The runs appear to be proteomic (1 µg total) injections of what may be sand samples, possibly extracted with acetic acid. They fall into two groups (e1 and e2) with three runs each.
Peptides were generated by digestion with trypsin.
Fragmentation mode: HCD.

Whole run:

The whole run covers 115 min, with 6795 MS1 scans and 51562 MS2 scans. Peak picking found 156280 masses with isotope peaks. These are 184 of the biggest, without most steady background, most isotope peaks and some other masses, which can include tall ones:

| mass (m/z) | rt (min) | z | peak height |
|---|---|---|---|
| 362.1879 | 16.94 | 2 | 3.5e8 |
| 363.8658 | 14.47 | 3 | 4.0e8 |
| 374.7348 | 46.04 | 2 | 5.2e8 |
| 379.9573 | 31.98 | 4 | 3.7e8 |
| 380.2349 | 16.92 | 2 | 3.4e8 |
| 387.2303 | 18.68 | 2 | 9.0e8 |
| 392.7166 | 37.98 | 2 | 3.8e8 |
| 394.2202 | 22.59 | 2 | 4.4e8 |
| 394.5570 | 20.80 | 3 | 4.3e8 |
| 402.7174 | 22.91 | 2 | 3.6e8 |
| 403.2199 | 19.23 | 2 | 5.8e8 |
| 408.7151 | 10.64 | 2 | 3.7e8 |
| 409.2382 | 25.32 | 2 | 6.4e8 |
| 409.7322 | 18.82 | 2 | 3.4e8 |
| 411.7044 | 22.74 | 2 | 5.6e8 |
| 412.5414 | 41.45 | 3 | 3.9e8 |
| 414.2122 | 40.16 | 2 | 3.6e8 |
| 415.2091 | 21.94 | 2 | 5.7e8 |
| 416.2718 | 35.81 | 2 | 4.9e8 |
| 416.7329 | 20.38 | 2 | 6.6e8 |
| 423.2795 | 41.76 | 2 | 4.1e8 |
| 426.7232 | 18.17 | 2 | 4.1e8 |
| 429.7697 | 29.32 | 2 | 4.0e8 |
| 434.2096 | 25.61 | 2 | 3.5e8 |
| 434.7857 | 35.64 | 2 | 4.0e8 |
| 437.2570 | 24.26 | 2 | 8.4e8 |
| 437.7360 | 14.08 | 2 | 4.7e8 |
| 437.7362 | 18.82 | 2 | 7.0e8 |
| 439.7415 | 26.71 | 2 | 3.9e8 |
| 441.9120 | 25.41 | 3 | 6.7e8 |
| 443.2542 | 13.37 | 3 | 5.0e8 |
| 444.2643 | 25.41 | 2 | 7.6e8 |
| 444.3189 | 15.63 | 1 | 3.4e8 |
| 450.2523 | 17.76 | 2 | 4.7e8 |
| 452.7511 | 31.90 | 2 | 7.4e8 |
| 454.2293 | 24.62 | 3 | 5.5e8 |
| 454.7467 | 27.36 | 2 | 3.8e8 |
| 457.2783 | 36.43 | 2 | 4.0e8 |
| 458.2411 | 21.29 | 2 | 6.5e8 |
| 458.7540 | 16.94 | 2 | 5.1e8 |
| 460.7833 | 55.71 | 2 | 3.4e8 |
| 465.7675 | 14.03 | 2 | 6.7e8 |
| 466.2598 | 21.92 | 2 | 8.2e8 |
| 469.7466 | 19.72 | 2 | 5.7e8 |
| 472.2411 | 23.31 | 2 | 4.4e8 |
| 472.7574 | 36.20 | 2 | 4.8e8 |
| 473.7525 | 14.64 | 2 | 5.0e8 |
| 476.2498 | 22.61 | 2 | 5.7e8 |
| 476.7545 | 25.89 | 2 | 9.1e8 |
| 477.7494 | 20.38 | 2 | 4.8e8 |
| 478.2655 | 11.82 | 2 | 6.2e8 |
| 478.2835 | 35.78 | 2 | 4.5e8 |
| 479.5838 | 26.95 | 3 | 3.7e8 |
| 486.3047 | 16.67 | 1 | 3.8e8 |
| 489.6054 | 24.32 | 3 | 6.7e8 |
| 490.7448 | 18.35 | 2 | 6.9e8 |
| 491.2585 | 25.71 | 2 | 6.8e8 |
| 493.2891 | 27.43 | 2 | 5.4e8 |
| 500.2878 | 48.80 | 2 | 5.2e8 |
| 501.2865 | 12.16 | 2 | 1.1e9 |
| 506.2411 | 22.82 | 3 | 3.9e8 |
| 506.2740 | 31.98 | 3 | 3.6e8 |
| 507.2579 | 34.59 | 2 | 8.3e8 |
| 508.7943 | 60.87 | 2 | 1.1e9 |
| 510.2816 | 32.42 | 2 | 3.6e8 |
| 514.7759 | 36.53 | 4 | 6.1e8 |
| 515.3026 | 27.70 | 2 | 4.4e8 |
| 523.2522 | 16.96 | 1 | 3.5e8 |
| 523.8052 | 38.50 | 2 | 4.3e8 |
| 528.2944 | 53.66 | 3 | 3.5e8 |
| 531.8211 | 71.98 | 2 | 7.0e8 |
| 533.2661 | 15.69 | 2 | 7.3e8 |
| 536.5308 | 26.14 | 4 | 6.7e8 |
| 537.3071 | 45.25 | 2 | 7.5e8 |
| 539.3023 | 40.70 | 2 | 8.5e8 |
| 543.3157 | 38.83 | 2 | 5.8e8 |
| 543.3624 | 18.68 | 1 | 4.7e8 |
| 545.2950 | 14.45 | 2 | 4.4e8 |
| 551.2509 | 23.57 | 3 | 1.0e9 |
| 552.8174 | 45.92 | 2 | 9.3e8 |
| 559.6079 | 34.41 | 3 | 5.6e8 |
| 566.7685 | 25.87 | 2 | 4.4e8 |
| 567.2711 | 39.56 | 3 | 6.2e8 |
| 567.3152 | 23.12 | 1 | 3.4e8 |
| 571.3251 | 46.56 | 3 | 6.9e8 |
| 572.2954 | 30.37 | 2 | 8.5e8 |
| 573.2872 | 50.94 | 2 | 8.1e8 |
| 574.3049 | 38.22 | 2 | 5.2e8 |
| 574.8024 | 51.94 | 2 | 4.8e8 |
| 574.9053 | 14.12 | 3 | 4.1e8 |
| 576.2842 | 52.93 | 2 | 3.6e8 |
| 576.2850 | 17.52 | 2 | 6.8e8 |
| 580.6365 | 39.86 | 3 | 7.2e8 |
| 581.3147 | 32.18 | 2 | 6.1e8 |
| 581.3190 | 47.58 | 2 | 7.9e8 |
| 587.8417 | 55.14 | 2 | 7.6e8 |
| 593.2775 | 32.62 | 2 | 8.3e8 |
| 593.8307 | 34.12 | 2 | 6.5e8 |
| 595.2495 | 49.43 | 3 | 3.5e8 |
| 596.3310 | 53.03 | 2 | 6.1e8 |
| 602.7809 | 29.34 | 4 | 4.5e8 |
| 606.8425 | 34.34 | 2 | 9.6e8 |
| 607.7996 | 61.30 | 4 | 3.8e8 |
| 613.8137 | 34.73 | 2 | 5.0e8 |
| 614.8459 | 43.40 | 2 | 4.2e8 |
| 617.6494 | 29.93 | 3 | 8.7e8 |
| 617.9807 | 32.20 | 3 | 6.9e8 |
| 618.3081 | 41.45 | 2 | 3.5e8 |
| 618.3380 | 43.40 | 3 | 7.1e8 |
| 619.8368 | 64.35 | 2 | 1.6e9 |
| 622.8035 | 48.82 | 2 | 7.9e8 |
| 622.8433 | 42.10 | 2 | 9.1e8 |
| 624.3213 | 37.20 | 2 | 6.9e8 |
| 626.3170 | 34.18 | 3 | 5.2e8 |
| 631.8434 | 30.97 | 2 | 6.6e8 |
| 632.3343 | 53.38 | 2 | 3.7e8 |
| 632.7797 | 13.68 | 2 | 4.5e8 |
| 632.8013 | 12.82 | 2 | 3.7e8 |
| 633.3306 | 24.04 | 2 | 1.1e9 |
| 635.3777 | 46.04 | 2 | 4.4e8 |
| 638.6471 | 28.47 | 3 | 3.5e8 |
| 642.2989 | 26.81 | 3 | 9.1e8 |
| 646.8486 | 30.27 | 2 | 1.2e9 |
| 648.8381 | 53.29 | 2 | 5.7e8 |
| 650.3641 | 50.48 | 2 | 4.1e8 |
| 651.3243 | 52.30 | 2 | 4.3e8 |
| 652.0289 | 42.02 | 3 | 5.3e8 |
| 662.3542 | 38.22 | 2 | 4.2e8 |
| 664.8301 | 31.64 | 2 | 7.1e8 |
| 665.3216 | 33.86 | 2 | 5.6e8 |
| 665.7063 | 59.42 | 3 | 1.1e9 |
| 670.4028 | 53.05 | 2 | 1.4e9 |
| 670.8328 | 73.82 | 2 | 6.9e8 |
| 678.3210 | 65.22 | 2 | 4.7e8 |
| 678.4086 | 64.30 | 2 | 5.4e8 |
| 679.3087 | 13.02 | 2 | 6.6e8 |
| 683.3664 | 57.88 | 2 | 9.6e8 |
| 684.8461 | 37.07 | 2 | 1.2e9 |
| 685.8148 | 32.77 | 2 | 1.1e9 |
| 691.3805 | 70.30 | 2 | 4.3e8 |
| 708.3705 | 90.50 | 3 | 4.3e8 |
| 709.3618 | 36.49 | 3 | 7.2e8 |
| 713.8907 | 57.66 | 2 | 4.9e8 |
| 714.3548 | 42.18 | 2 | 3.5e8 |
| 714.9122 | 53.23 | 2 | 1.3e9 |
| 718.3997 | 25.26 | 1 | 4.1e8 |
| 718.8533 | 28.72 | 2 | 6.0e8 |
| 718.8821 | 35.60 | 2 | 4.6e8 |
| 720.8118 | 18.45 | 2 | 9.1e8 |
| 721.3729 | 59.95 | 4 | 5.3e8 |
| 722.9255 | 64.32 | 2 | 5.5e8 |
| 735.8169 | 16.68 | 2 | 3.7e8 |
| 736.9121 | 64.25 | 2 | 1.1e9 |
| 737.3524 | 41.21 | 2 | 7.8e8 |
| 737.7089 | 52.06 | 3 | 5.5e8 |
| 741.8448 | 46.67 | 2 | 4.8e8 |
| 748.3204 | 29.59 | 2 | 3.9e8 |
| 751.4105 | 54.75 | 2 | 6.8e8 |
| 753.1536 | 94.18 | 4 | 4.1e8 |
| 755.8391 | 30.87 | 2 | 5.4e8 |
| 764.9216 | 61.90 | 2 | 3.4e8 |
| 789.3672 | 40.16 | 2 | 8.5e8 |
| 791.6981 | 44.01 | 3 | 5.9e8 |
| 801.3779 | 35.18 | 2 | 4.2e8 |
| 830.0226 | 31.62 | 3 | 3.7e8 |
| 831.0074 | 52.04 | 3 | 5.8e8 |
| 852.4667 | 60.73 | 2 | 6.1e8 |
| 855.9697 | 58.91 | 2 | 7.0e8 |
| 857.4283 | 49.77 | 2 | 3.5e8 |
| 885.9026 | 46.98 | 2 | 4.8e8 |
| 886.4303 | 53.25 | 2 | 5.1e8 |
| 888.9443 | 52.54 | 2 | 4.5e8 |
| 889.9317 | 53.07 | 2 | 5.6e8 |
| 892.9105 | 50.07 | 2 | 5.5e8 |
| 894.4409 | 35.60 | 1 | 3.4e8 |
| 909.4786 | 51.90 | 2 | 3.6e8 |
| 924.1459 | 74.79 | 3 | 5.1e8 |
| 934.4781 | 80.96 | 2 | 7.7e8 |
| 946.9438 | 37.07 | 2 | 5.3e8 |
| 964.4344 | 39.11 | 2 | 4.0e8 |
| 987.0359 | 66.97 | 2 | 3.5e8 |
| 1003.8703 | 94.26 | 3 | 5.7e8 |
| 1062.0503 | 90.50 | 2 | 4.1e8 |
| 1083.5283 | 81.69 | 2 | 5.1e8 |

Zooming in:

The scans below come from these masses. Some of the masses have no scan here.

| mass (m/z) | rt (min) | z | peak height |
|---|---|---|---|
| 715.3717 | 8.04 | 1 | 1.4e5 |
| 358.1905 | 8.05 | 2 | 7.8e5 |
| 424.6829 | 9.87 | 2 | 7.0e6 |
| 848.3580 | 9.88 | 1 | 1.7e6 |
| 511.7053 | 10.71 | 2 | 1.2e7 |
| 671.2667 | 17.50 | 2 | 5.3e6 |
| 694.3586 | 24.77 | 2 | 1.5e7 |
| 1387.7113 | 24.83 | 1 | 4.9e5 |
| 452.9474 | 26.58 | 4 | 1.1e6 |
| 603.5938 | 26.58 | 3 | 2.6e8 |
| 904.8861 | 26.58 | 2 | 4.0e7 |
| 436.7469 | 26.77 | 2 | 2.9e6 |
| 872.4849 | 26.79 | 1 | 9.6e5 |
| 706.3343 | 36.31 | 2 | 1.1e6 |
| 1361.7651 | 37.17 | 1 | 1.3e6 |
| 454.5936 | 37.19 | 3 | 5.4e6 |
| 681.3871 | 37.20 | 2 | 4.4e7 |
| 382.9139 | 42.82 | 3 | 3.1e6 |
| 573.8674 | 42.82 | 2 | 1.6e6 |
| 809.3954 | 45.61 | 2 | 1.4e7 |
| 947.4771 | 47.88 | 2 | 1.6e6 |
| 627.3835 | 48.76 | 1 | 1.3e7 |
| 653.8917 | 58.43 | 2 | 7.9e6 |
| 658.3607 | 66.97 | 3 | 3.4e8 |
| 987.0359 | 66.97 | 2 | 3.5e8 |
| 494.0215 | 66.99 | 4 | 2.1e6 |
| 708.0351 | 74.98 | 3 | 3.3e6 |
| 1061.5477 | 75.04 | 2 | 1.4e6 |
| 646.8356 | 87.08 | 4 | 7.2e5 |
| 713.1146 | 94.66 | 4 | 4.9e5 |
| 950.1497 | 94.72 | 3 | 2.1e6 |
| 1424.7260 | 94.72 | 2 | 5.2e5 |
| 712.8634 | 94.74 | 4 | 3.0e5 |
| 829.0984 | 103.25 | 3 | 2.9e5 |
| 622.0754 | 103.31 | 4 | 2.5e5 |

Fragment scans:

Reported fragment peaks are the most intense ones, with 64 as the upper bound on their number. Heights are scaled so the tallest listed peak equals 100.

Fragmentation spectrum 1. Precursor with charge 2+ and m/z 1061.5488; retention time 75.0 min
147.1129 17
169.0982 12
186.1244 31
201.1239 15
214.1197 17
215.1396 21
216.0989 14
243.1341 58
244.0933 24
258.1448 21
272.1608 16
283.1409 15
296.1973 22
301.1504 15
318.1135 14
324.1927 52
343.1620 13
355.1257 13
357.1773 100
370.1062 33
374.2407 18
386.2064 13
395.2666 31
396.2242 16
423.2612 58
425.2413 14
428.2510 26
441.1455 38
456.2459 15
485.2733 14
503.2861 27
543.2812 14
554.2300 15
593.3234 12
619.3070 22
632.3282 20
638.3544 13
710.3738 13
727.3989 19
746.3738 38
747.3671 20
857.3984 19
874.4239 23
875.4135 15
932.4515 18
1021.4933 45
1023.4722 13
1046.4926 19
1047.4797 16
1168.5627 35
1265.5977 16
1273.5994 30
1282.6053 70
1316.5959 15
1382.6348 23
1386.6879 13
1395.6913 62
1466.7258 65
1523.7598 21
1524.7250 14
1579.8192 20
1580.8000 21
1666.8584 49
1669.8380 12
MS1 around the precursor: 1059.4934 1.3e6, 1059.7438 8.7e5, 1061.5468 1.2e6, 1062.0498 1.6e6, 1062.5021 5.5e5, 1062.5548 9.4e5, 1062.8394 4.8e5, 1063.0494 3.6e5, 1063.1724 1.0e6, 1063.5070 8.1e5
Top hit: LENVSLALNFFQNEENIK (0.99)
Peak assignments: [(147.1129, "y1"), (186.1244, "int(NV-CO)"), (201.1239, "int(SL)"), (214.1197, "int(NV)"), (215.1396, "a2"), (216.0989, "int(EN-CO)"), (243.1341, "b2"), (244.0933, "int(EN)"), (272.1608, "int(SLA)"), (283.1409, "int(NVS-H2O)"), (301.1504, "int(NVS)"), (343.1620, "int(ENV)"), (357.1773, "b3"), (374.2407, "y3"), (428.2510, "a4"), (456.2459, "b4"), (485.2733, "y4-H2O"), (503.2861, "y4"), (543.2812, "b5"), (632.3282, "y5"), (638.3544, "b6-H2O"), (710.3738, "b7-NH3"), (727.3989, "b7"), (746.3738, "y6"), (857.3984, "y7-NH3"), (874.4239, "y7"), (1021.4933, "y8"), (1168.5627, "y9"), (1282.6053, "y10"), (1395.6913, "y11"), (1466.7258, "y12"), (1579.8192, "y13"), (1666.8584, "y14")]

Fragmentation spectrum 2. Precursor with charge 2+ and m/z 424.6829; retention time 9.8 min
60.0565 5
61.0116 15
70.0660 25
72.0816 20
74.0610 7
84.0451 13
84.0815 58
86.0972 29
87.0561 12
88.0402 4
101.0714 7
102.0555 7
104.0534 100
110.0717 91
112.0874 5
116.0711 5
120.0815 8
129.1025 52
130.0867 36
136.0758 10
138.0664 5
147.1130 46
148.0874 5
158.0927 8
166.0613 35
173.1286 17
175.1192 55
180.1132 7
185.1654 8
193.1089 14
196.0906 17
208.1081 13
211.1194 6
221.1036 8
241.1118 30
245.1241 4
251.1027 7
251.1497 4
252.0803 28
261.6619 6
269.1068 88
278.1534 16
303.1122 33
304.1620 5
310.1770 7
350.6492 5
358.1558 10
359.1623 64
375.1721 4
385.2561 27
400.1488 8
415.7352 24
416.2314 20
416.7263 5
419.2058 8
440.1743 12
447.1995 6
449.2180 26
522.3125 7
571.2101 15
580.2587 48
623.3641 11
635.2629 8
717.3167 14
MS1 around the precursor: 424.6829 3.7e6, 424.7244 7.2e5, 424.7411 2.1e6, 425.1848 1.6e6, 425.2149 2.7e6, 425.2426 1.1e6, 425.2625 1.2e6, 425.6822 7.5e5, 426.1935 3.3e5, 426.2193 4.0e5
Top hit: MHMGNMK (0.98)
Peak assignments: [(84.0815, "Imm-K-NH3"), (87.0561, "Imm-N"), (104.0534, "Imm-M"), (110.0717, "Imm-H"), (129.1025, "y1-H2O"), (130.0867, "y1-NH3"), (147.1130, "y1"), (241.1118, "a2"), (269.1068, "b2"), (278.1534, "y2"), (303.1122, "int(MGN)"), (350.6492, "y6-NH3++"), (359.1623, "y6++"), (375.1721, "y3-NH3"), (400.1488, "b3"), (440.1743, "int(HMGN)"), (449.2180, "y4"), (571.2101, "b5"), (580.2587, "y5"), (717.3167, "y6")]

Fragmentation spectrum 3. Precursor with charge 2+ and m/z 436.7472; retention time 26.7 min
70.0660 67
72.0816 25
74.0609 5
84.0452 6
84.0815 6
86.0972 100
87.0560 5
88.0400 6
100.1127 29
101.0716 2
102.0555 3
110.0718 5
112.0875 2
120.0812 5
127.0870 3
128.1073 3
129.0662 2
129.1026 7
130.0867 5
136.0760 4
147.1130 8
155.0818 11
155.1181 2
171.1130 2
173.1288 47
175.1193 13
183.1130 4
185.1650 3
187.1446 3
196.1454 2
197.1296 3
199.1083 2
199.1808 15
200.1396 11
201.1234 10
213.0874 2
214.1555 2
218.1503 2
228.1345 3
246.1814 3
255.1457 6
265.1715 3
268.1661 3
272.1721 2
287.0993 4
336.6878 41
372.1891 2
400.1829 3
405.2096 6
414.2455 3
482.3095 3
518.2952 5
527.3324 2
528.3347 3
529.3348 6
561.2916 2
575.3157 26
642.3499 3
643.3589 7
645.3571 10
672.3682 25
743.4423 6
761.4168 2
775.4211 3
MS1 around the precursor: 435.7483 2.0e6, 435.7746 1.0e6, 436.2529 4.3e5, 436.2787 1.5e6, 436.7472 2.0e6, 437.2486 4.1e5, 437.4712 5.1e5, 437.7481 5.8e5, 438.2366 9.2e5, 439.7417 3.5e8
Top hit: SIPGLTER (0.98)
Peak assignments: [(70.0660, "Imm-P"), (74.0609, "Imm-T"), (84.0452, "Imm-E-H2O"), (86.0972, "Imm-L/I"), (102.0555, "Imm-E"), (112.0875, "Imm-R-NH3"), (127.0870, "int(PG-CO)"), (155.0818, "int(PG)"), (171.1130, "int(GL)"), (173.1288, "a2"), (175.1193, "y1"), (183.1130, "b2-H2O"), (201.1234, "b2"), (268.1661, "int(IPG)"), (336.6878, "y6++"), (405.2096, "y3"), (518.2952, "y4"), (575.3157, "y5"), (672.3682, "y6")]

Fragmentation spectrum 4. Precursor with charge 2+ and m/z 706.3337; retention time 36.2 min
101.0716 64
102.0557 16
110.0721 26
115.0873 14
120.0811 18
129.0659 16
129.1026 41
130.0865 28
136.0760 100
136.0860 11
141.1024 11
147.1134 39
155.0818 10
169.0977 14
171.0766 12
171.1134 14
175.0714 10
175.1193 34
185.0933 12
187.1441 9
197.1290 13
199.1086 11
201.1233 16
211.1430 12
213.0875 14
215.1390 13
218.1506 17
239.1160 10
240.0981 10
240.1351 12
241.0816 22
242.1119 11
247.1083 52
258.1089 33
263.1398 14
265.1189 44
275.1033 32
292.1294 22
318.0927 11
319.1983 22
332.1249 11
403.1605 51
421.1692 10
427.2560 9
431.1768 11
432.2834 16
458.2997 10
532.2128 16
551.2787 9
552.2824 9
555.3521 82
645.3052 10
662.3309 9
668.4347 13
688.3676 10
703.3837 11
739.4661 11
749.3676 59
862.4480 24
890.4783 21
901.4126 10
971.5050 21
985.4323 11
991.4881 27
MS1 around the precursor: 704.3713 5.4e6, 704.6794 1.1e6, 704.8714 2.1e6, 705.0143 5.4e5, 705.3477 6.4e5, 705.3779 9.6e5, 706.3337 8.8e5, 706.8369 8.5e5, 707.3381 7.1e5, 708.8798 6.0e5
Top hit: EYQELSDDLTAK (0.98)
Peak assignments: [(101.0716, "Imm-Q"), (102.0557, "a1"), (129.1026, "y1-H2O"), (130.0865, "y1-NH3"), (136.0760, "Imm-Y"), (147.1134, "y1"), (201.1233, "y2-NH3"), (218.1506, "y2"), (265.1189, "a2"), (275.1033, "b2-H2O"), (318.0927, "int(SDD)"), (319.1983, "y3"), (403.1605, "b3-H2O"), (421.1692, "b3"), (431.1768, "int(LSDD)"), (432.2834, "y4"), (532.2128, "b4-H2O"), (551.2787, "y10-H2O++"), (645.3052, "y6-NH3"), (662.3309, "y6"), (749.3676, "y7"), (862.4480, "y8"), (991.4881, "y9")]

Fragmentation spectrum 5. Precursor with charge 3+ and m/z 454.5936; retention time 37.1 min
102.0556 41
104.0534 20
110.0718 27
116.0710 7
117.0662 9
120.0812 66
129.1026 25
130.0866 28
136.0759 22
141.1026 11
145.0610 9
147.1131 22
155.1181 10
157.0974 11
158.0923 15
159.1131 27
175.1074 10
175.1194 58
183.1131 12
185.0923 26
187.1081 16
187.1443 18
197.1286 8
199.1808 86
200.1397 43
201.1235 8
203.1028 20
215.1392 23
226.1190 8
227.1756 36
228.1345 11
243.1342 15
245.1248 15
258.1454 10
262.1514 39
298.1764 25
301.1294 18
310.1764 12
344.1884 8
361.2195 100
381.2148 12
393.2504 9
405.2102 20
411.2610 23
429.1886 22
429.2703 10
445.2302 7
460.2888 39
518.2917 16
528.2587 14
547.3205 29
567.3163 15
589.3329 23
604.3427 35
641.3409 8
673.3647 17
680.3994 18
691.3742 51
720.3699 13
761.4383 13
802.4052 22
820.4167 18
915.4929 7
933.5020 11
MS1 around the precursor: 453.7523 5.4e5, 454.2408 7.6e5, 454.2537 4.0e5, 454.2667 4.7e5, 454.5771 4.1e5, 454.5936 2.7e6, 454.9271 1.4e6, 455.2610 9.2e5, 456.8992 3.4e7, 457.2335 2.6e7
Top hit: LITTLESGSVVSR (0.99)
Peak assignments: [(102.0556, "Imm-E"), (117.0662, "int(SG-CO)"), (145.0610, "int(SG)"), (158.0923, "y1-NH3"), (159.1131, "int(SV-CO)"), (175.1074, "int(TT-CO)"), (175.1194, "y1"), (185.0923, "int(TT-H2O)"), (187.1081, "int(SV)"), (187.1443, "int(IT-CO)"), (197.1286, "int(IT-H2O)"), (199.1808, "a2"), (203.1028, "int(TT)"), (215.1392, "int(IT)"), (227.1756, "b2"), (243.1342, "int(LE)"), (245.1248, "y2-NH3"), (262.1514, "y2"), (361.2195, "y3"), (411.2610, "b4-H2O"), (429.2703, "b4"), (445.2302, "int(TTLE)"), (460.2888, "y4"), (547.3205, "y5"), (604.3427, "y6"), (673.3647, "y7-H2O"), (691.3742, "y7"), (802.4052, "y8-H2O"), (820.4167, "y8"), (915.4929, "y9-H2O"), (933.5020, "y9")]

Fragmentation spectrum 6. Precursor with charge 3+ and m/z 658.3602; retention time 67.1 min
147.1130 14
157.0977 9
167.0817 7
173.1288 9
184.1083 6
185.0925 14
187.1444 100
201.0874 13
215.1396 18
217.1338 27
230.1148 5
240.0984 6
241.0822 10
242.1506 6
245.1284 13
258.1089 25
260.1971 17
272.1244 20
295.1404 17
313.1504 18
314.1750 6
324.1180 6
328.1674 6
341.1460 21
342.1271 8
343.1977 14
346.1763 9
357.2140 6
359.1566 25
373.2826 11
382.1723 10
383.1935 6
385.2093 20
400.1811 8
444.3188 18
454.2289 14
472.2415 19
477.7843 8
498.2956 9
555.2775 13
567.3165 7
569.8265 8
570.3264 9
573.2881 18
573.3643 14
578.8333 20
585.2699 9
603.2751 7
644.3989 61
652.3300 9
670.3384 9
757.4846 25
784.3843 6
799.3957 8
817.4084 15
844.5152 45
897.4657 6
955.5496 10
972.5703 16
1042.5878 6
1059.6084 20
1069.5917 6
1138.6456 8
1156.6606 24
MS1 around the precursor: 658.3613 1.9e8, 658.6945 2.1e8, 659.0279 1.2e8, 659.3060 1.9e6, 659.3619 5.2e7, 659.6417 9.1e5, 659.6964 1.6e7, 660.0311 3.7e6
Top hit: TIQETPFPSQSIAEALIK (0.99)
Peak assignments: [(147.1130, "y1"), (157.0977, "int(PS-CO)"), (167.0817, "int(PS-H2O)"), (185.0925, "int(PS)"), (187.1444, "y3++"), (201.0874, "int(AE)"), (215.1396, "b2"), (217.1338, "int(PF-CO)"), (230.1148, "int(QE-CO)"), (240.0984, "int(QE-H2O)"), (242.1506, "int(IQ)"), (245.1284, "int(PF)"), (258.1089, "int(QE)"), (260.1971, "y2"), (272.1244, "int(AEA)"), (295.1404, "int(PSQ-H2O)"), (313.1504, "int(PSQ)"), (328.1674, "int(TPF-H2O)"), (341.1460, "int(QET-H2O)"), (343.1977, "b3"), (346.1763, "int(TPF)"), (359.1566, "int(QET)"), (373.2826, "y3"), (385.2093, "int(IAEA)"), (400.1811, "int(PSQS)"), (444.3188, "y4"), (454.2289, "b4-H2O"), (472.2415, "b4"), (477.7843, "y9-H2O++"), (555.2775, "b5-H2O"), (569.8265, "y11-H2O++"), (570.3264, "y11-H2O++ isotope"), (573.2881, "b5"), (573.3643, "y5"), (578.8333, "y11++"), (644.3989, "y6"), (652.3300, "b6-H2O"), (670.3384, "b6"), (757.4846, "y7"), (799.3957, "b7-H2O"), (817.4084, "b7"), (844.5152, "y8"), (955.5496, "y9-NH3"), (972.5703, "y9"), (1042.5878, "y10-NH3"), (1059.6084, "y10"), (1138.6456, "y11-H2O"), (1156.6606, "y11")]

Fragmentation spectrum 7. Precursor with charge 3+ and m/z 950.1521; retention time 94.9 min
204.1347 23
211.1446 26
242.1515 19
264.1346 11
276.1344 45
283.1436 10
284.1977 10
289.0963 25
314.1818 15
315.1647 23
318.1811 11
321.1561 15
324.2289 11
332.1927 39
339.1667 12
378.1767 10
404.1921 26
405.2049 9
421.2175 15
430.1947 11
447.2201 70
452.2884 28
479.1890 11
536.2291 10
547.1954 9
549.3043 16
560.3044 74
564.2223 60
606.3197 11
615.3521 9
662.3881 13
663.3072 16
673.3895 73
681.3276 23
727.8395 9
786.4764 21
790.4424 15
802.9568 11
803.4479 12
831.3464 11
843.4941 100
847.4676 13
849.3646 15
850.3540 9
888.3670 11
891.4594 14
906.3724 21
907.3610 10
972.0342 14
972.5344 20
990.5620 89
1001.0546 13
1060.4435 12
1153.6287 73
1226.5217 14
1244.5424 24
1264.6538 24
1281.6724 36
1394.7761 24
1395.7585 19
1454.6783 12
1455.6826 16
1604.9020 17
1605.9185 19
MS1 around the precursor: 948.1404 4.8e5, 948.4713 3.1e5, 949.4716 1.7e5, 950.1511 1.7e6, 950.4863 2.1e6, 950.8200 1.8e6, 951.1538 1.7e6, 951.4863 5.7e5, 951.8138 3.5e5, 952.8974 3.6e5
Top hit: FQQC(+57.02)PSTGPGPSPLLQYFGILLDQGK (0.99)
Peak assignments: [(204.1347, "y2"), (211.1446, "int(PL)"), (242.1515, "int(LQ)"), (276.1344, "b2"), (284.1977, "int(GIL)"), (289.0963, "int(QC(+57.02))"), (314.1818, "y3-H2O"), (315.1647, "y3-NH3"), (318.1811, "int(FGI)"), (324.2289, "int(PLL)"), (332.1927, "y3"), (339.1667, "int(PGPS)"), (404.1921, "b3"), (430.1947, "y4-NH3"), (447.2201, "y4"), (452.2884, "int(PLLQ)"), (536.2291, "a4"), (547.1954, "b4-NH3"), (549.3043, "int(PGPSPL)"), (560.3044, "y5"), (564.2223, "b4"), (615.3521, "int(PLLQY)"), (673.3895, "y6"), (786.4764, "y7"), (802.9568, "y14++"), (831.3464, "b7-H2O"), (843.4941, "y8"), (849.3646, "b7"), (888.3670, "b8-H2O"), (906.3724, "b8"), (972.0342, "y18++"), (972.5344, "y18++ isotope"), (990.5620, "y9"), (1060.4435, "b10"), (1153.6287, "y10"), (1226.5217, "b12-H2O"), (1244.5424, "b12"), (1264.6538, "y11-NH3"), (1281.6724, "y11"), (1394.7761, "y12"), (1454.6783, "b14"), (1455.6826, "b14 isotope"), (1604.9020, "y14"), (1605.9185, "y14 isotope")]

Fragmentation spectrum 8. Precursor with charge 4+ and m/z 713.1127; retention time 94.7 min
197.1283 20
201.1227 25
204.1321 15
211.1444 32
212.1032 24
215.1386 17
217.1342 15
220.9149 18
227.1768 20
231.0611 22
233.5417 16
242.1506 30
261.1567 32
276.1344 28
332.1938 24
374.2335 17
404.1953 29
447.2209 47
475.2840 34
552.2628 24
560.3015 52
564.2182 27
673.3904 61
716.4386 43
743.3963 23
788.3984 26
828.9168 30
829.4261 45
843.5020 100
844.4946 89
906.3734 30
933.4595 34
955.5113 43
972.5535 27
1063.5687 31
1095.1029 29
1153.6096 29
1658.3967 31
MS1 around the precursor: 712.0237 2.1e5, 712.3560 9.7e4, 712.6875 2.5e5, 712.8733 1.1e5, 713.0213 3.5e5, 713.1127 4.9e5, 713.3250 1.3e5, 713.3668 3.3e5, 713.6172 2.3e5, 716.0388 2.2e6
Top hit: FQQC(+57.02)PSTGPGPSPLLQ(+0.98)YFGILLDQGK (0.50); alternatively FQQC(+57.02)PSTGPGPSPLLQYFGILLDQGK selected as M+1 (0.40)
A deamidated peptide is hard to tell from a heavier isotope of the unmodified one.
Peak assignments, taking the likeliest candidate: [(204.1321, "y2"), (212.1032, "int(GPG)"), (276.1344, "b2"), (332.1938, "y3"), (404.1953, "b3"), (447.2209, "y4"), (560.3015, "y5"), (564.2182, "b4"), (673.3904, "y6"), (843.5020, "y8"), (906.3734, "b8"), (972.5535, "y9-H2O"), (1153.6096, "y10")]

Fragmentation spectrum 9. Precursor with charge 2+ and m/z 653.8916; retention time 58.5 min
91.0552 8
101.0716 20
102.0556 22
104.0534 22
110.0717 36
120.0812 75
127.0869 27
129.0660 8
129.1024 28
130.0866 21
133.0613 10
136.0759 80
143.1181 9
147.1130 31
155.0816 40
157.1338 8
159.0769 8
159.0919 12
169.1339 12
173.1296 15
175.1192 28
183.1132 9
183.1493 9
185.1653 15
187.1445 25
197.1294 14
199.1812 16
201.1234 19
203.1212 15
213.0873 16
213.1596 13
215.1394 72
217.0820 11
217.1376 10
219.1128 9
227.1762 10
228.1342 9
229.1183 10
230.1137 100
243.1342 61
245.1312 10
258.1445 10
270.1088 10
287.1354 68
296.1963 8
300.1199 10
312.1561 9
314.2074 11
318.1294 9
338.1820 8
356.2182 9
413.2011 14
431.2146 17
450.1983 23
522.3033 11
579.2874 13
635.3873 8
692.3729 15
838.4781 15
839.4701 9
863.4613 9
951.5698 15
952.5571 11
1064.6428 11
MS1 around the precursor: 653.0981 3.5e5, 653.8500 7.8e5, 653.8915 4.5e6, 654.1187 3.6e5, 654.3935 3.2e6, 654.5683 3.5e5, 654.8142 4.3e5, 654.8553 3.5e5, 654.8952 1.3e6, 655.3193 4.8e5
Top hit: IEILNDVHLIK (0.60)
Peak assignments: [(102.0556, "Imm-E"), (110.0717, "Imm-H"), (129.1024, "y1-H2O"), (130.0866, "y1-NH3"), (147.1130, "y1"), (215.1394, "a2"), (243.1342, "b2"), (356.2182, "b3"), (838.4781, "y7"), (951.5698, "y8"), (1064.6428, "y9")]

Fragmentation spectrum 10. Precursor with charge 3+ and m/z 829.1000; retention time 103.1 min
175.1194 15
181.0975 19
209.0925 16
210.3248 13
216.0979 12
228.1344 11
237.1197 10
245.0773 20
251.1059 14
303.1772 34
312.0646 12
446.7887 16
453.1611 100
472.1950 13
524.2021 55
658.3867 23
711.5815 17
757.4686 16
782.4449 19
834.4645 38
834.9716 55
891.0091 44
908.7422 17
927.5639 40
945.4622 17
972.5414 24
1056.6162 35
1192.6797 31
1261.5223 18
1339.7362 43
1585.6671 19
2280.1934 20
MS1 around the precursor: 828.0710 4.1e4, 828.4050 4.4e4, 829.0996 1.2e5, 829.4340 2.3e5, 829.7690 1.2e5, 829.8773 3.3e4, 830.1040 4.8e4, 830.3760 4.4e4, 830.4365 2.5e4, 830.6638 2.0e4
Top hit: EPEDAYLSQLFHQVAVLLEQR (0.99)
Peak assignments: [(175.1194, "y1"), (209.0925, "b2-H2O"), (216.0979, "int(SQ)"), (228.1344, "int(QV)"), (245.0773, "int(ED)"), (303.1772, "y2"), (453.1611, "b4-H2O"), (524.2021, "b5-H2O"), (658.3867, "y5"), (782.4449, "y13-NH3++"), (834.4645, "y14++"), (834.9716, "y14++ isotope"), (891.0091, "y15++"), (927.5639, "y8"), (972.5414, "y16++"), (1192.6797, "y10"), (1339.7362, "y11")]

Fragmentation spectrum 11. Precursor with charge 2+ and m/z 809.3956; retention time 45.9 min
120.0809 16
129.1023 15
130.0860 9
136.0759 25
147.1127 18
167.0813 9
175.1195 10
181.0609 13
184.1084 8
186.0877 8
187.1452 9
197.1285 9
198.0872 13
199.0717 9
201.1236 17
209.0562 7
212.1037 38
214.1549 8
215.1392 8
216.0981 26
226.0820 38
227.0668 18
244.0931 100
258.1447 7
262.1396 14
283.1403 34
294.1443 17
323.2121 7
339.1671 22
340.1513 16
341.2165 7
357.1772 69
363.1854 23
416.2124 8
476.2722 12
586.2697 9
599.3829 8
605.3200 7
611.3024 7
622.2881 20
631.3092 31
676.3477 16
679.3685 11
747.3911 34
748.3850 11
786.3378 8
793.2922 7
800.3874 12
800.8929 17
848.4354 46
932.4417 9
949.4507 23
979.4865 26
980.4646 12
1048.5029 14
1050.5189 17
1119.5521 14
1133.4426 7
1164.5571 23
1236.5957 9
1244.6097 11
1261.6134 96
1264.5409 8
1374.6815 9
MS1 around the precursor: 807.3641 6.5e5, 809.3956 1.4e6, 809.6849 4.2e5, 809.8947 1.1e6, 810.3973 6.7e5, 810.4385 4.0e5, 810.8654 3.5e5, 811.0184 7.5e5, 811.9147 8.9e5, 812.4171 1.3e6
Top hit: QDLPNAMTAAELTDK (0.99)
Peak assignments: [(129.1023, "y1-H2O"), (130.0860, "y1-NH3"), (147.1127, "y1"), (184.1084, "int(PN-CO)"), (186.0877, "int(NA)"), (187.1452, "int(LT-CO)"), (197.1285, "int(LT-H2O)"), (212.1037, "int(PN)"), (215.1392, "int(LT)"), (216.0981, "a2"), (226.0820, "b2-H2O"), (227.0668, "b2-NH3"), (244.0931, "b2"), (262.1396, "y2"), (283.1403, "int(PNA)"), (339.1671, "b3-H2O"), (340.1513, "b3-NH3"), (357.1772, "b3"), (363.1854, "y3"), (416.2124, "y8-NH3++"), (476.2722, "y4"), (586.2697, "int(PNAMTA)"), (605.3200, "y5"), (622.2881, "b6-NH3"), (631.3092, "y12++"), (676.3477, "y6"), (747.3911, "y7"), (800.3874, "prec-H2O++"), (800.8929, "prec-H2O++ isotope"), (848.4354, "y8"), (979.4865, "y9"), (1050.5189, "y10"), (1164.5571, "y11"), (1261.6134, "y12"), (1374.6815, "y13")]

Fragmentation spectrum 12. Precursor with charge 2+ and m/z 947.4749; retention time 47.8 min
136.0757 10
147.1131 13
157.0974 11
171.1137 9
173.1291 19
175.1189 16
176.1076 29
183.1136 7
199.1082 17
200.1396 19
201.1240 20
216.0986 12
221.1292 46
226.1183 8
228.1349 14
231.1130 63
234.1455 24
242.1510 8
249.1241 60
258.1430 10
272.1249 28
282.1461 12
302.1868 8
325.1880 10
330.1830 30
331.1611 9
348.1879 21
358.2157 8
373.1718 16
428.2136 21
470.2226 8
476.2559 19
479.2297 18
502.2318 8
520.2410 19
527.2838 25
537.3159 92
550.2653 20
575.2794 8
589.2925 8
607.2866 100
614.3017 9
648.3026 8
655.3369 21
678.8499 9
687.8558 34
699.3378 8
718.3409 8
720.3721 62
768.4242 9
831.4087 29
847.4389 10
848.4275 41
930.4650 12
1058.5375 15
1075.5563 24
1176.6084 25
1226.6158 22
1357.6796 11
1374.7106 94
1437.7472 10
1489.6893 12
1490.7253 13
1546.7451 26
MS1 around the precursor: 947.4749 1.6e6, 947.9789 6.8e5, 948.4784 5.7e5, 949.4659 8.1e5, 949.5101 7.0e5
Top hit: FTVGDPTTQVQIGAMNSK (0.99)
Peak assignments: [(147.1131, "y1"), (157.0974, "int(VG)"), (171.1137, "int(IG)"), (173.1291, "int(TV-CO)"), (183.1136, "int(TV-H2O)"), (199.1082, "int(PT)"), (200.1396, "int(QV-CO)"), (201.1240, "int(TV)"), (221.1292, "a2"), (228.1349, "int(QV)"), (231.1130, "b2-H2O"), (234.1455, "y2"), (242.1510, "int(QI)"), (249.1241, "b2"), (258.1430, "int(TVG)"), (272.1249, "int(VGD)"), (330.1830, "b3-H2O"), (331.1611, "y3-NH3"), (348.1879, "b3"), (373.1718, "int(TVGD)"), (428.2136, "int(PTTQ)"), (479.2297, "y4"), (502.2318, "b5-H2O"), (520.2410, "b5"), (527.2838, "int(PTTQV)"), (550.2653, "y5"), (607.2866, "y6"), (655.3369, "int(PTTQVQ)"), (678.8499, "y13-H2O++"), (687.8558, "y13++"), (718.3409, "b7"), (720.3721, "y7"), (831.4087, "y8-NH3"), (848.4275, "y8"), (930.4650, "y9-NH3"), (1058.5375, "y10-NH3"), (1075.5563, "y10"), (1176.6084, "y11"), (1357.6796, "y13-NH3"), (1374.7106, "y13"), (1546.7451, "b15")]

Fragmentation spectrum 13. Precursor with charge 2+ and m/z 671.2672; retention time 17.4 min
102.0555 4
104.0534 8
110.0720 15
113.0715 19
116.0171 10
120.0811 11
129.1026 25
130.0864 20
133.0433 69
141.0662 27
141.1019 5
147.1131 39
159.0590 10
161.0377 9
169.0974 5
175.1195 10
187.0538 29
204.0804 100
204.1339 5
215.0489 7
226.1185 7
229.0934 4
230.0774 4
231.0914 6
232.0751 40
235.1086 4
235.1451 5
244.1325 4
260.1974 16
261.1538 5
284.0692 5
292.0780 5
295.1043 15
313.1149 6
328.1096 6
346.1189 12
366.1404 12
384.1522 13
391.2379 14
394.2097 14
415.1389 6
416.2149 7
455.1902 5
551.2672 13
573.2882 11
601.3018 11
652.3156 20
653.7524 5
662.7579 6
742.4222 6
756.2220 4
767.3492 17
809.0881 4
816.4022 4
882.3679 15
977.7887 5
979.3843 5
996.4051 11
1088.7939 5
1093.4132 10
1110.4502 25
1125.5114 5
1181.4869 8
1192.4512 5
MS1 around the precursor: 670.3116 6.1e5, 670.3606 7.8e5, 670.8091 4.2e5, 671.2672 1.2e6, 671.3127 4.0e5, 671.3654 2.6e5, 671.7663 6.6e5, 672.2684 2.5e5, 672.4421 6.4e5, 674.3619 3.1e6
Top hit: C(+57.02)ANNDDTC(+57.02)MLK (0.99)
Peak assignments: [(104.0534, "Imm-M"), (129.1026, "y1-H2O"), (130.0864, "y1-NH3"), (133.0433, "a1"), (147.1131, "y1"), (204.0804, "a2"), (229.0934, "int(NN)"), (230.0774, "int(ND)"), (232.0751, "b2"), (260.1974, "y2"), (292.0780, "int(C(+57.02)M)"), (328.1096, "b3-H2O"), (346.1189, "b3"), (391.2379, "y3"), (551.2672, "y4"), (652.3156, "y5"), (662.7579, "prec-NH3++"), (767.3492, "y6"), (882.3679, "y7"), (979.3843, "y8-NH3"), (996.4051, "y8"), (1110.4502, "y9"), (1181.4869, "y10")]

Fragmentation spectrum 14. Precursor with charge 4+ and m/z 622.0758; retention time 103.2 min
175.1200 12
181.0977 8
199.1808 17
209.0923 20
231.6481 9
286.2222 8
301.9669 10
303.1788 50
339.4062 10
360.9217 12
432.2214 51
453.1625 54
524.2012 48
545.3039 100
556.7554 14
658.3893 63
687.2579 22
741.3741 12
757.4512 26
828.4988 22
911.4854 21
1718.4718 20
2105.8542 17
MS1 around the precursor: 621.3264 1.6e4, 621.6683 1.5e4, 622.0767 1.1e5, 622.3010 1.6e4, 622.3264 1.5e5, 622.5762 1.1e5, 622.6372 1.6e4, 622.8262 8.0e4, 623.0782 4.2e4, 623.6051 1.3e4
Same neutral mass as scan 10, in a different charge state and at about the same time. The peaks in common include that scan's y1, y2 and y5.
Top hit: EPEDAYLSQLFHQVAVLLEQR (0.90)
Peak assignments: [(175.1200, "y1"), (209.0923, "b2-H2O"), (303.1788, "y2"), (432.2214, "y3"), (453.1625, "b4-H2O"), (524.2012, "b5-H2O"), (545.3039, "y4"), (658.3893, "y5"), (687.2579, "b6-H2O"), (757.4512, "y6"), (828.4988, "y7")]

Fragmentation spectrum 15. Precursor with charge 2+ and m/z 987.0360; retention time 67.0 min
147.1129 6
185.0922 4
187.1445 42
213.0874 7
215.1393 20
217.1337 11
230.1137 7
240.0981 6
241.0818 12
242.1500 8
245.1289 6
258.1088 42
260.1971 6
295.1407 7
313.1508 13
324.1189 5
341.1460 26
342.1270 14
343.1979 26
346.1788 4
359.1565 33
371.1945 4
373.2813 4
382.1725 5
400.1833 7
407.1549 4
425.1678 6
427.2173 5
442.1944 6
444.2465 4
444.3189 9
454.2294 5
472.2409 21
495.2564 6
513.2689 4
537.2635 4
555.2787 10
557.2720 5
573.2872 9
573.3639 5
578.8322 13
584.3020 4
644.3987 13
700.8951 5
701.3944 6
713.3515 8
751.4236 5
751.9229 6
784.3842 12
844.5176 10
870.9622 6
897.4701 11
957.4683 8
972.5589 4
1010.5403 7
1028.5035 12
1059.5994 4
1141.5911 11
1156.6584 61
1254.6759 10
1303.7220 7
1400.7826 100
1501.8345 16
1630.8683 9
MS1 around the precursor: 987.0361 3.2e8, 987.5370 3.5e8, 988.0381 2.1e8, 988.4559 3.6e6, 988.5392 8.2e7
Same neutral mass as scan 6, at another charge and at about the same time. Shared peaks include that scan's y3, y4, y5, y6, y8, y10, y11 and y11++.
Top hit: TIQETPFPSQSIAEALIK (0.99)
Peak assignments: [(147.1129, "y1"), (185.0922, "int(PS)"), (187.1445, "a2"), (215.1393, "b2"), (217.1337, "int(PF-CO)"), (230.1137, "int(QE-CO)"), (240.0981, "int(QE-H2O)"), (242.1500, "int(IQ)"), (245.1289, "int(PF)"), (258.1088, "int(QE)"), (260.1971, "y2"), (295.1407, "int(PSQ-H2O)"), (313.1508, "int(PSQ)"), (341.1460, "int(QET-H2O)"), (343.1979, "b3"), (346.1788, "int(TPF)"), (359.1565, "int(QET)"), (371.1945, "int(IQE)"), (373.2813, "y3"), (400.1833, "int(PSQS)"), (444.2465, "a4"), (444.3189, "y4"), (454.2294, "b4-H2O"), (472.2409, "b4"), (513.2689, "int(PSQSI)"), (555.2787, "b5-H2O"), (557.2720, "int(PFPSQ)"), (573.2872, "b5"), (573.3639, "y5"), (578.8322, "y11++"), (584.3020, "int(PSQSIA)"), (644.3987, "y6"), (700.8951, "y13++"), (701.3944, "y13++ isotope"), (751.4236, "y14++"), (751.9229, "y14++ isotope"), (844.5176, "y8"), (870.9622, "y16-H2O++"), (1059.5994, "y10"), (1156.6584, "y11"), (1303.7220, "y12"), (1400.7826, "y13"), (1501.8345, "y14"), (1630.8683, "y15")]

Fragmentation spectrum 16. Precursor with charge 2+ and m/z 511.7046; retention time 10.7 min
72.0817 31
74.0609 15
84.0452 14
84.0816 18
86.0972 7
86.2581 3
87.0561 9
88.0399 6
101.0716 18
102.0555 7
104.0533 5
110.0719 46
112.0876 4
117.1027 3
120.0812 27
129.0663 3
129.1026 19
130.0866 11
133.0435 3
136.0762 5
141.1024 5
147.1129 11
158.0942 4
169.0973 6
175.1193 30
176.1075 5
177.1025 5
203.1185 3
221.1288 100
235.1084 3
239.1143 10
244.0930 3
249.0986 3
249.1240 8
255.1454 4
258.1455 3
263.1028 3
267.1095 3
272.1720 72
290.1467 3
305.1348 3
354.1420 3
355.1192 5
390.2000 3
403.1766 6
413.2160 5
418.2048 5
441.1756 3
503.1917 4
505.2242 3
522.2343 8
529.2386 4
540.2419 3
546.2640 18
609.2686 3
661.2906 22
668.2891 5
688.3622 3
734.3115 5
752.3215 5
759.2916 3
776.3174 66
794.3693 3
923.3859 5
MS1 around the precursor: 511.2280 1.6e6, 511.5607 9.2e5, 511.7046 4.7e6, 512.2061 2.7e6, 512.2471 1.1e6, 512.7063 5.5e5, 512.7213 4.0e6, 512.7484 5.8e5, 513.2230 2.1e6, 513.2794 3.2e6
Top hit: C(+57.02)GHYDNEK (0.80)
Peak assignments: [(84.0452, "Imm-E-H2O"), (84.0816, "Imm-K-NH3"), (87.0561, "Imm-N"), (88.0399, "Imm-D"), (102.0555, "Imm-E"), (110.0719, "Imm-H"), (129.1026, "y1-H2O"), (130.0866, "y1-NH3"), (133.0435, "a1"), (136.0762, "Imm-Y"), (147.1129, "y1"), (258.1455, "y2-H2O"), (355.1192, "b3"), (390.2000, "y3"), (403.1766, "y6++"), (503.1917, "prec-NH3++"), (505.2242, "y4"), (668.2891, "y5")]

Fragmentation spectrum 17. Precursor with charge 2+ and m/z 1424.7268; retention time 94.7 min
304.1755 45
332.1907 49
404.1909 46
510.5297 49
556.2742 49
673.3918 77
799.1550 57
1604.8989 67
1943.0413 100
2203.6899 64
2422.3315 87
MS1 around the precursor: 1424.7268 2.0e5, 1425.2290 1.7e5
The same neutral mass as scan 7, in a different charge state and at about the same time. The peaks in common include scan 7's b3, y3, y6 and y14.
Top hit: FQQC(+57.02)PSTGPGPSPLLQYFGILLDQGK (0.60)
Peak assignments: [(332.1907, "y3"), (404.1909, "b3"), (673.3918, "y6"), (1604.8989, "y14"), (1943.0413, "y18")]

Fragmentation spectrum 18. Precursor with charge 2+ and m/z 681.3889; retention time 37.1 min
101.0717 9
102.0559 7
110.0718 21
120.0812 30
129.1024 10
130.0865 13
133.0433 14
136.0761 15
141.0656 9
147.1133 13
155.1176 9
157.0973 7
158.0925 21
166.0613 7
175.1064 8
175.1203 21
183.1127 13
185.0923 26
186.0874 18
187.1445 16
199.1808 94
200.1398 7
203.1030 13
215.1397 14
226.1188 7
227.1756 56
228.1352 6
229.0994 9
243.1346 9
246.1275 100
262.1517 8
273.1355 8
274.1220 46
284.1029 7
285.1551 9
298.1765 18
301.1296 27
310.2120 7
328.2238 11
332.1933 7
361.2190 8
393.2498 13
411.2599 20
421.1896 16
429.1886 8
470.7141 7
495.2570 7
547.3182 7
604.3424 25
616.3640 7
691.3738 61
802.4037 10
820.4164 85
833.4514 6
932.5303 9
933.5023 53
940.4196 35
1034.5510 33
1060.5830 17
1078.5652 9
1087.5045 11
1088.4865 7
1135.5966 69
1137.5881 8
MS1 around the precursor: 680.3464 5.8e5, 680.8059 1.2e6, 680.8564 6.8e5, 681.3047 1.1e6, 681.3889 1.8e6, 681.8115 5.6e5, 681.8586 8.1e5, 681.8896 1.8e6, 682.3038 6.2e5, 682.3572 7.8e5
The same neutral mass as scan 5, at another charge and at about the same time. Shared peaks include scan 5's y1, y2, y3, y5, y6, y7, y8 and y9.
Top hit: LITTLESGSVVSR (0.99)
Peak assignments: [(102.0559, "Imm-E"), (158.0925, "y1-NH3"), (175.1064, "int(TT-CO)"), (175.1203, "y1"), (185.0923, "int(TT-H2O)"), (187.1445, "int(IT-CO)"), (199.1808, "a2"), (203.1030, "int(TT)"), (215.1397, "int(IT)"), (227.1756, "b2"), (243.1346, "int(LE)"), (262.1517, "y2"), (310.2120, "b3-H2O"), (328.2238, "b3"), (361.2190, "y3"), (411.2599, "b4-H2O"), (547.3182, "y5"), (604.3424, "y6"), (691.3738, "y7"), (802.4037, "y8-H2O"), (820.4164, "y8"), (933.5023, "y9"), (1034.5510, "y10"), (1135.5966, "y11")]

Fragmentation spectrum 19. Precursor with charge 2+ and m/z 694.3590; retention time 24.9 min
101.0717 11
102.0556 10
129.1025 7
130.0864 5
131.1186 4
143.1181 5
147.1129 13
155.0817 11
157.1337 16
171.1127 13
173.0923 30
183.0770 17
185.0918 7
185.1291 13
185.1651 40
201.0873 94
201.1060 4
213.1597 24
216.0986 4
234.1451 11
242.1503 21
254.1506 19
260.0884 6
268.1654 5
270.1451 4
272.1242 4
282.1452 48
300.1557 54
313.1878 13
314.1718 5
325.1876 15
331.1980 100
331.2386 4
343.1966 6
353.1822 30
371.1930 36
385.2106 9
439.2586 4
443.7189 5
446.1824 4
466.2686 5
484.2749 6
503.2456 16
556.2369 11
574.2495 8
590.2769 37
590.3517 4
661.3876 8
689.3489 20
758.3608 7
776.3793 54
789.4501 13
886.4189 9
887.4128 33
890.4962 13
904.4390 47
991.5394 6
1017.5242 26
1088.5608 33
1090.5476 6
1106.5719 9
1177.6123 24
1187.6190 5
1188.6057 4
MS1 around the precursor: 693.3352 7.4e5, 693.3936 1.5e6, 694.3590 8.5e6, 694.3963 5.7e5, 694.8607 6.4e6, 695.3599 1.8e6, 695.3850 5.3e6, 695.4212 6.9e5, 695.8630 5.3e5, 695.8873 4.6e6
Top hit: EAVAIQSVSGDPSK (0.99)
Peak assignments: [(101.0717, "Imm-Q"), (102.0556, "a1"), (129.1025, "y1-H2O"), (130.0864, "y1-NH3"), (143.1181, "int(AV-CO)"), (147.1129, "y1"), (157.1337, "int(AI-CO)"), (171.1127, "int(AV)"), (173.0923, "a2"), (183.0770, "b2-H2O"), (185.0918, "int(PS)"), (185.1291, "int(AI)"), (201.0873, "b2"), (216.0986, "int(QS)"), (234.1451, "y2"), (242.1503, "int(IQ)"), (260.0884, "int(SGD)"), (282.1452, "b3-H2O"), (300.1557, "b3"), (313.1878, "y3-H2O"), (314.1718, "y3-NH3"), (331.1980, "y3"), (343.1966, "a4"), (353.1822, "b4-H2O"), (371.1930, "b4"), (443.7189, "y9-H2O++"), (466.2686, "b5-H2O"), (484.2749, "b5"), (503.2456, "y5"), (590.2769, "y6"), (689.3489, "y7"), (776.3793, "y8"), (887.4128, "y9-NH3"), (904.4390, "y9"), (1017.5242, "y10"), (1088.5608, "y11"), (1187.6190, "y12")]

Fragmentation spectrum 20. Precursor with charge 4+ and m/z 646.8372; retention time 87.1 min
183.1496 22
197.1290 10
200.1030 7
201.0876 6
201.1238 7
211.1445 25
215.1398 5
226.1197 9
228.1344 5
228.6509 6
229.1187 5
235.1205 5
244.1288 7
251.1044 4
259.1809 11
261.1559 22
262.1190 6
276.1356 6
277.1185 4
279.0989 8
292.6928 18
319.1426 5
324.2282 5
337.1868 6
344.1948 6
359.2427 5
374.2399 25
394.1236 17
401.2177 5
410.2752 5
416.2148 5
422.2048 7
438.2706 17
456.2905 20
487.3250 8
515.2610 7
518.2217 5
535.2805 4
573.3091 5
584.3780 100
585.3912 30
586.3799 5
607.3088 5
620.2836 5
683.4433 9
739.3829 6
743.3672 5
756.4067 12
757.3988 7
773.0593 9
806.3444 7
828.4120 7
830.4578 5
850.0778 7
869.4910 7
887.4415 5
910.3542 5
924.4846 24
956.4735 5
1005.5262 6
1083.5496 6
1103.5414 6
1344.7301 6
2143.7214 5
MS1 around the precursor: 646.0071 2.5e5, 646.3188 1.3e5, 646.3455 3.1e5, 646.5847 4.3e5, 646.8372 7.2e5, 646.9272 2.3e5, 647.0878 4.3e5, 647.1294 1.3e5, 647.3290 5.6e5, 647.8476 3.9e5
Top hit: LGAPVFGNLFQAEYDDYVPILNK selected as M+1 (0.90)
Peak assignments: [(226.1197, "int(GAP)"), (244.1288, "y2-NH3"), (261.1559, "y2"), (292.6928, "y5++"), (319.1426, "int(FGN)"), (324.2282, "int(PIL)"), (344.1948, "int(PVF)"), (374.2399, "y3"), (394.1236, "int(YDD)"), (401.2177, "int(PVFG)"), (410.2752, "a5"), (438.2706, "b5"), (487.3250, "y4"), (515.2610, "int(PVFGN)"), (584.3780, "y5"), (683.4433, "y6"), (739.3829, "b8-NH3"), (756.4067, "b8"), (869.4910, "b9")]

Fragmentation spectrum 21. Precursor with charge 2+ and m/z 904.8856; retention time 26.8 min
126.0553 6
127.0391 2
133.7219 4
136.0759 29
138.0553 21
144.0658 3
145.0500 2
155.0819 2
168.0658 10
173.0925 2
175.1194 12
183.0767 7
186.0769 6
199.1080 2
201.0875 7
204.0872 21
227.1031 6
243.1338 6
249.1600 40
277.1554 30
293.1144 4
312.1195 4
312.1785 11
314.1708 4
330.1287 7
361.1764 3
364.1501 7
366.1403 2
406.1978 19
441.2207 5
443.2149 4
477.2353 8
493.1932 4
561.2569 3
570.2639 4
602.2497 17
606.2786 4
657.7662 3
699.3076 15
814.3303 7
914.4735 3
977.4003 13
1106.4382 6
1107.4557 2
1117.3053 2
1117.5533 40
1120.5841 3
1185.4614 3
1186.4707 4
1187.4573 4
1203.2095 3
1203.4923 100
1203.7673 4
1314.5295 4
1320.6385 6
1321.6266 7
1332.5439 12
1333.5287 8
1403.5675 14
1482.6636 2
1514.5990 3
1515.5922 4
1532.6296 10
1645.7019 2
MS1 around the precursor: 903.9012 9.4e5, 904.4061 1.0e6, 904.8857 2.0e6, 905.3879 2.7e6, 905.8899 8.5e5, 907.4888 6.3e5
Top hit: YLEAEPEYDEEEHR (0.99)
Peak assignments: [(136.0759, "Imm-Y"), (173.0925, "int(EA-CO)"), (175.1194, "y1"), (183.0767, "int(EA-H2O)"), (199.1080, "int(EP-CO)"), (201.0875, "int(EA)"), (227.1031, "int(EP)"), (243.1338, "int(LE)"), (249.1600, "a2"), (277.1554, "b2"), (293.1144, "int(EY)"), (312.1195, "int(EAE-H2O)"), (312.1785, "y2"), (314.1708, "int(LEA)"), (330.1287, "int(EAE)"), (406.1978, "b3"), (441.2207, "y3"), (443.2149, "int(LEAE)"), (477.2353, "b4"), (570.2639, "y4"), (602.2497, "y9++"), (606.2786, "b5"), (657.7662, "y10-H2O++"), (699.3076, "y5"), (814.3303, "y6"), (977.4003, "y7"), (1106.4382, "y8"), (1186.4707, "y9-NH3"), (1203.4923, "y9"), (1314.5295, "y10-H2O"), (1332.5439, "y10"), (1403.5675, "y11"), (1514.5990, "y12-H2O"), (1515.5922, "y12-NH3"), (1532.6296, "y12"), (1645.7019, "y13")]

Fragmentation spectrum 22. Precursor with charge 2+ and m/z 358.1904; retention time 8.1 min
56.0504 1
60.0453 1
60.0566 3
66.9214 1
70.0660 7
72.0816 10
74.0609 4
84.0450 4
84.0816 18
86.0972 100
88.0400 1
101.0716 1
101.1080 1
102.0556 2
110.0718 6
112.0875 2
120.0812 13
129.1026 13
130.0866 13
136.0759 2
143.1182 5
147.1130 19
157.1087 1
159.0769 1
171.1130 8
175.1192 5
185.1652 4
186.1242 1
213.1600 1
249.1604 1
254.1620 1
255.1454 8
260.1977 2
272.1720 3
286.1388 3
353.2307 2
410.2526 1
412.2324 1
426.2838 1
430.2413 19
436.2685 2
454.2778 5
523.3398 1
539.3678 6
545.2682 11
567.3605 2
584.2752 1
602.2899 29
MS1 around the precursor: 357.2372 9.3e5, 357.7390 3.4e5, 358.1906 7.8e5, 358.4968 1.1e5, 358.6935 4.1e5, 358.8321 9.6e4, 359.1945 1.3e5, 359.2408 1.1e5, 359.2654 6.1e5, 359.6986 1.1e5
Top hit: LGDASPR (0.98)
Peak assignments: [(60.0453, "Imm-S"), (70.0660, "Imm-P"), (86.0972, "Imm-L/I"), (88.0400, "Imm-D"), (112.0875, "Imm-R-NH3"), (143.1182, "a2"), (157.1087, "y1-H2O"), (159.0769, "int(AS)"), (171.1130, "b2"), (175.1192, "y1"), (254.1620, "y2-H2O"), (255.1454, "y2-NH3"), (272.1720, "y2"), (286.1388, "b3"), (412.2324, "y4-H2O"), (430.2413, "y4"), (545.2682, "y5"), (584.2752, "y6-H2O"), (602.2899, "y6")]

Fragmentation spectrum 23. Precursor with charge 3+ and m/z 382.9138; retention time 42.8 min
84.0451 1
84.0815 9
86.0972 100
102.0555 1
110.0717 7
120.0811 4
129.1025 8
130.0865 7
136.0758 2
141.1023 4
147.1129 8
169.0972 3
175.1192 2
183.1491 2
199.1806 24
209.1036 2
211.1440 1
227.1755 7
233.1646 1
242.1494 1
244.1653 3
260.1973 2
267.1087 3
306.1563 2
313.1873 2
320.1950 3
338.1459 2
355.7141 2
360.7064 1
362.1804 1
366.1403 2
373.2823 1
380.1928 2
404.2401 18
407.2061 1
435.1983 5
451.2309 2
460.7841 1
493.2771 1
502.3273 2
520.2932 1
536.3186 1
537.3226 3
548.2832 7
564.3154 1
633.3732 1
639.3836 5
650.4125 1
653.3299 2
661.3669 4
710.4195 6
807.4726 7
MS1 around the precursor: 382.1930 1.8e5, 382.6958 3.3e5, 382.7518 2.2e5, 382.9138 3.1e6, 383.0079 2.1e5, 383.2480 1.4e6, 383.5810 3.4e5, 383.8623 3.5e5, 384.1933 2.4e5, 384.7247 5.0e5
Top hit: LLLPAHELLK (0.90); alternatively SIISM(+15.99)IILLK (0.05)
The evidence is split between these peptides.
Peak assignments, taking the likeliest candidate: [(84.0451, "Imm-E-H2O"), (84.0815, "Imm-K-NH3"), (86.0972, "Imm-L/I"), (102.0555, "Imm-E"), (110.0717, "Imm-H"), (129.1025, "y1-H2O"), (130.0865, "y1-NH3"), (141.1023, "int(PA-CO)"), (147.1129, "y1"), (169.0972, "int(PA)"), (183.1491, "int(LP-CO)"), (199.1806, "a2"), (209.1036, "int(AH)"), (211.1440, "int(LP)"), (227.1755, "b2"), (260.1973, "y2"), (267.1087, "int(HE)"), (306.1563, "int(PAH)"), (320.1950, "y5++"), (338.1459, "int(AHE)"), (355.7141, "y6++"), (362.1804, "int(HEL-H2O)"), (373.2823, "y3"), (380.1928, "int(HEL)"), (404.2401, "y7++"), (435.1983, "int(PAHE)"), (451.2309, "int(AHEL)"), (460.7841, "y8++"), (493.2771, "int(HELL)"), (502.3273, "y4"), (548.2832, "int(PAHEL)"), (639.3836, "y5"), (661.3669, "int(PAHELL)"), (710.4195, "y6"), (807.4726, "y7")]

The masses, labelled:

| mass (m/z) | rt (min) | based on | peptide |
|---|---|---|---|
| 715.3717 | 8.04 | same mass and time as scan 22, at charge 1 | LGDASPR |
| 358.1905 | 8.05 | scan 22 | LGDASPR |
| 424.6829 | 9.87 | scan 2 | MHMGNMK |
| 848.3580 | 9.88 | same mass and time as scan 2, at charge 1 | MHMGNMK |
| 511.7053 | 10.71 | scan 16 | C(+57.02)GHYDNEK (uncertain) |
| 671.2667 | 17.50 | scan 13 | C(+57.02)ANNDDTC(+57.02)MLK |
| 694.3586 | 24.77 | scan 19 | EAVAIQSVSGDPSK |
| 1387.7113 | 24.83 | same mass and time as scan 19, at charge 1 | EAVAIQSVSGDPSK |
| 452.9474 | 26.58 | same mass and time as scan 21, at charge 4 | YLEAEPEYDEEEHR |
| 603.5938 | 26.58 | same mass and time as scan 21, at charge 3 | YLEAEPEYDEEEHR |
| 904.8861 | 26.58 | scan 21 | YLEAEPEYDEEEHR |
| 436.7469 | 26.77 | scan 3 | SIPGLTER |
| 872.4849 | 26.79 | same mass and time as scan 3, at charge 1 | SIPGLTER |
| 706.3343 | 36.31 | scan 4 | EYQELSDDLTAK |
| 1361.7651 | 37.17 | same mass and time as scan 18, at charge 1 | LITTLESGSVVSR |
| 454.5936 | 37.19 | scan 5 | LITTLESGSVVSR |
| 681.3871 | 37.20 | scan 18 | LITTLESGSVVSR |
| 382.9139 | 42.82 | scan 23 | LLLPAHELLK |
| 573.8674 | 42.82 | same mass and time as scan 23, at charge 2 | LLLPAHELLK |
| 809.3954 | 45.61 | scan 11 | QDLPNAMTAAELTDK |
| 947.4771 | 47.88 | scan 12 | FTVGDPTTQVQIGAMNSK |
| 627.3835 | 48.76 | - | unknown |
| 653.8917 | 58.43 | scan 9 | IEILNDVHLIK (uncertain) |
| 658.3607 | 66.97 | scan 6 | TIQETPFPSQSIAEALIK |
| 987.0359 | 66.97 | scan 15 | TIQETPFPSQSIAEALIK |
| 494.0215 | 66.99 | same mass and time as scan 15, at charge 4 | TIQETPFPSQSIAEALIK |
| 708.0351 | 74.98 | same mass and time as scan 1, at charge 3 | LENVSLALNFFQNEENIK |
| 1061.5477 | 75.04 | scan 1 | LENVSLALNFFQNEENIK |
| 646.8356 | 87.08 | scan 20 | LGAPVFGNLFQAEYDDYVPILNK selected as M+1 |
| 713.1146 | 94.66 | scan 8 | FQQC(+57.02)PSTGPGPSPLLQ(+0.98)YFGILLDQGK (uncertain) |
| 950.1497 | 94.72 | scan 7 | FQQC(+57.02)PSTGPGPSPLLQYFGILLDQGK |
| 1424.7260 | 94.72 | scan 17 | FQQC(+57.02)PSTGPGPSPLLQYFGILLDQGK (uncertain) |
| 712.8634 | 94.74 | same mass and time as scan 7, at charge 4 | FQQC(+57.02)PSTGPGPSPLLQYFGILLDQGK |
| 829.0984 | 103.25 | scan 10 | EPEDAYLSQLFHQVAVLLEQR |
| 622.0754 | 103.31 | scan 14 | EPEDAYLSQLFHQVAVLLEQR |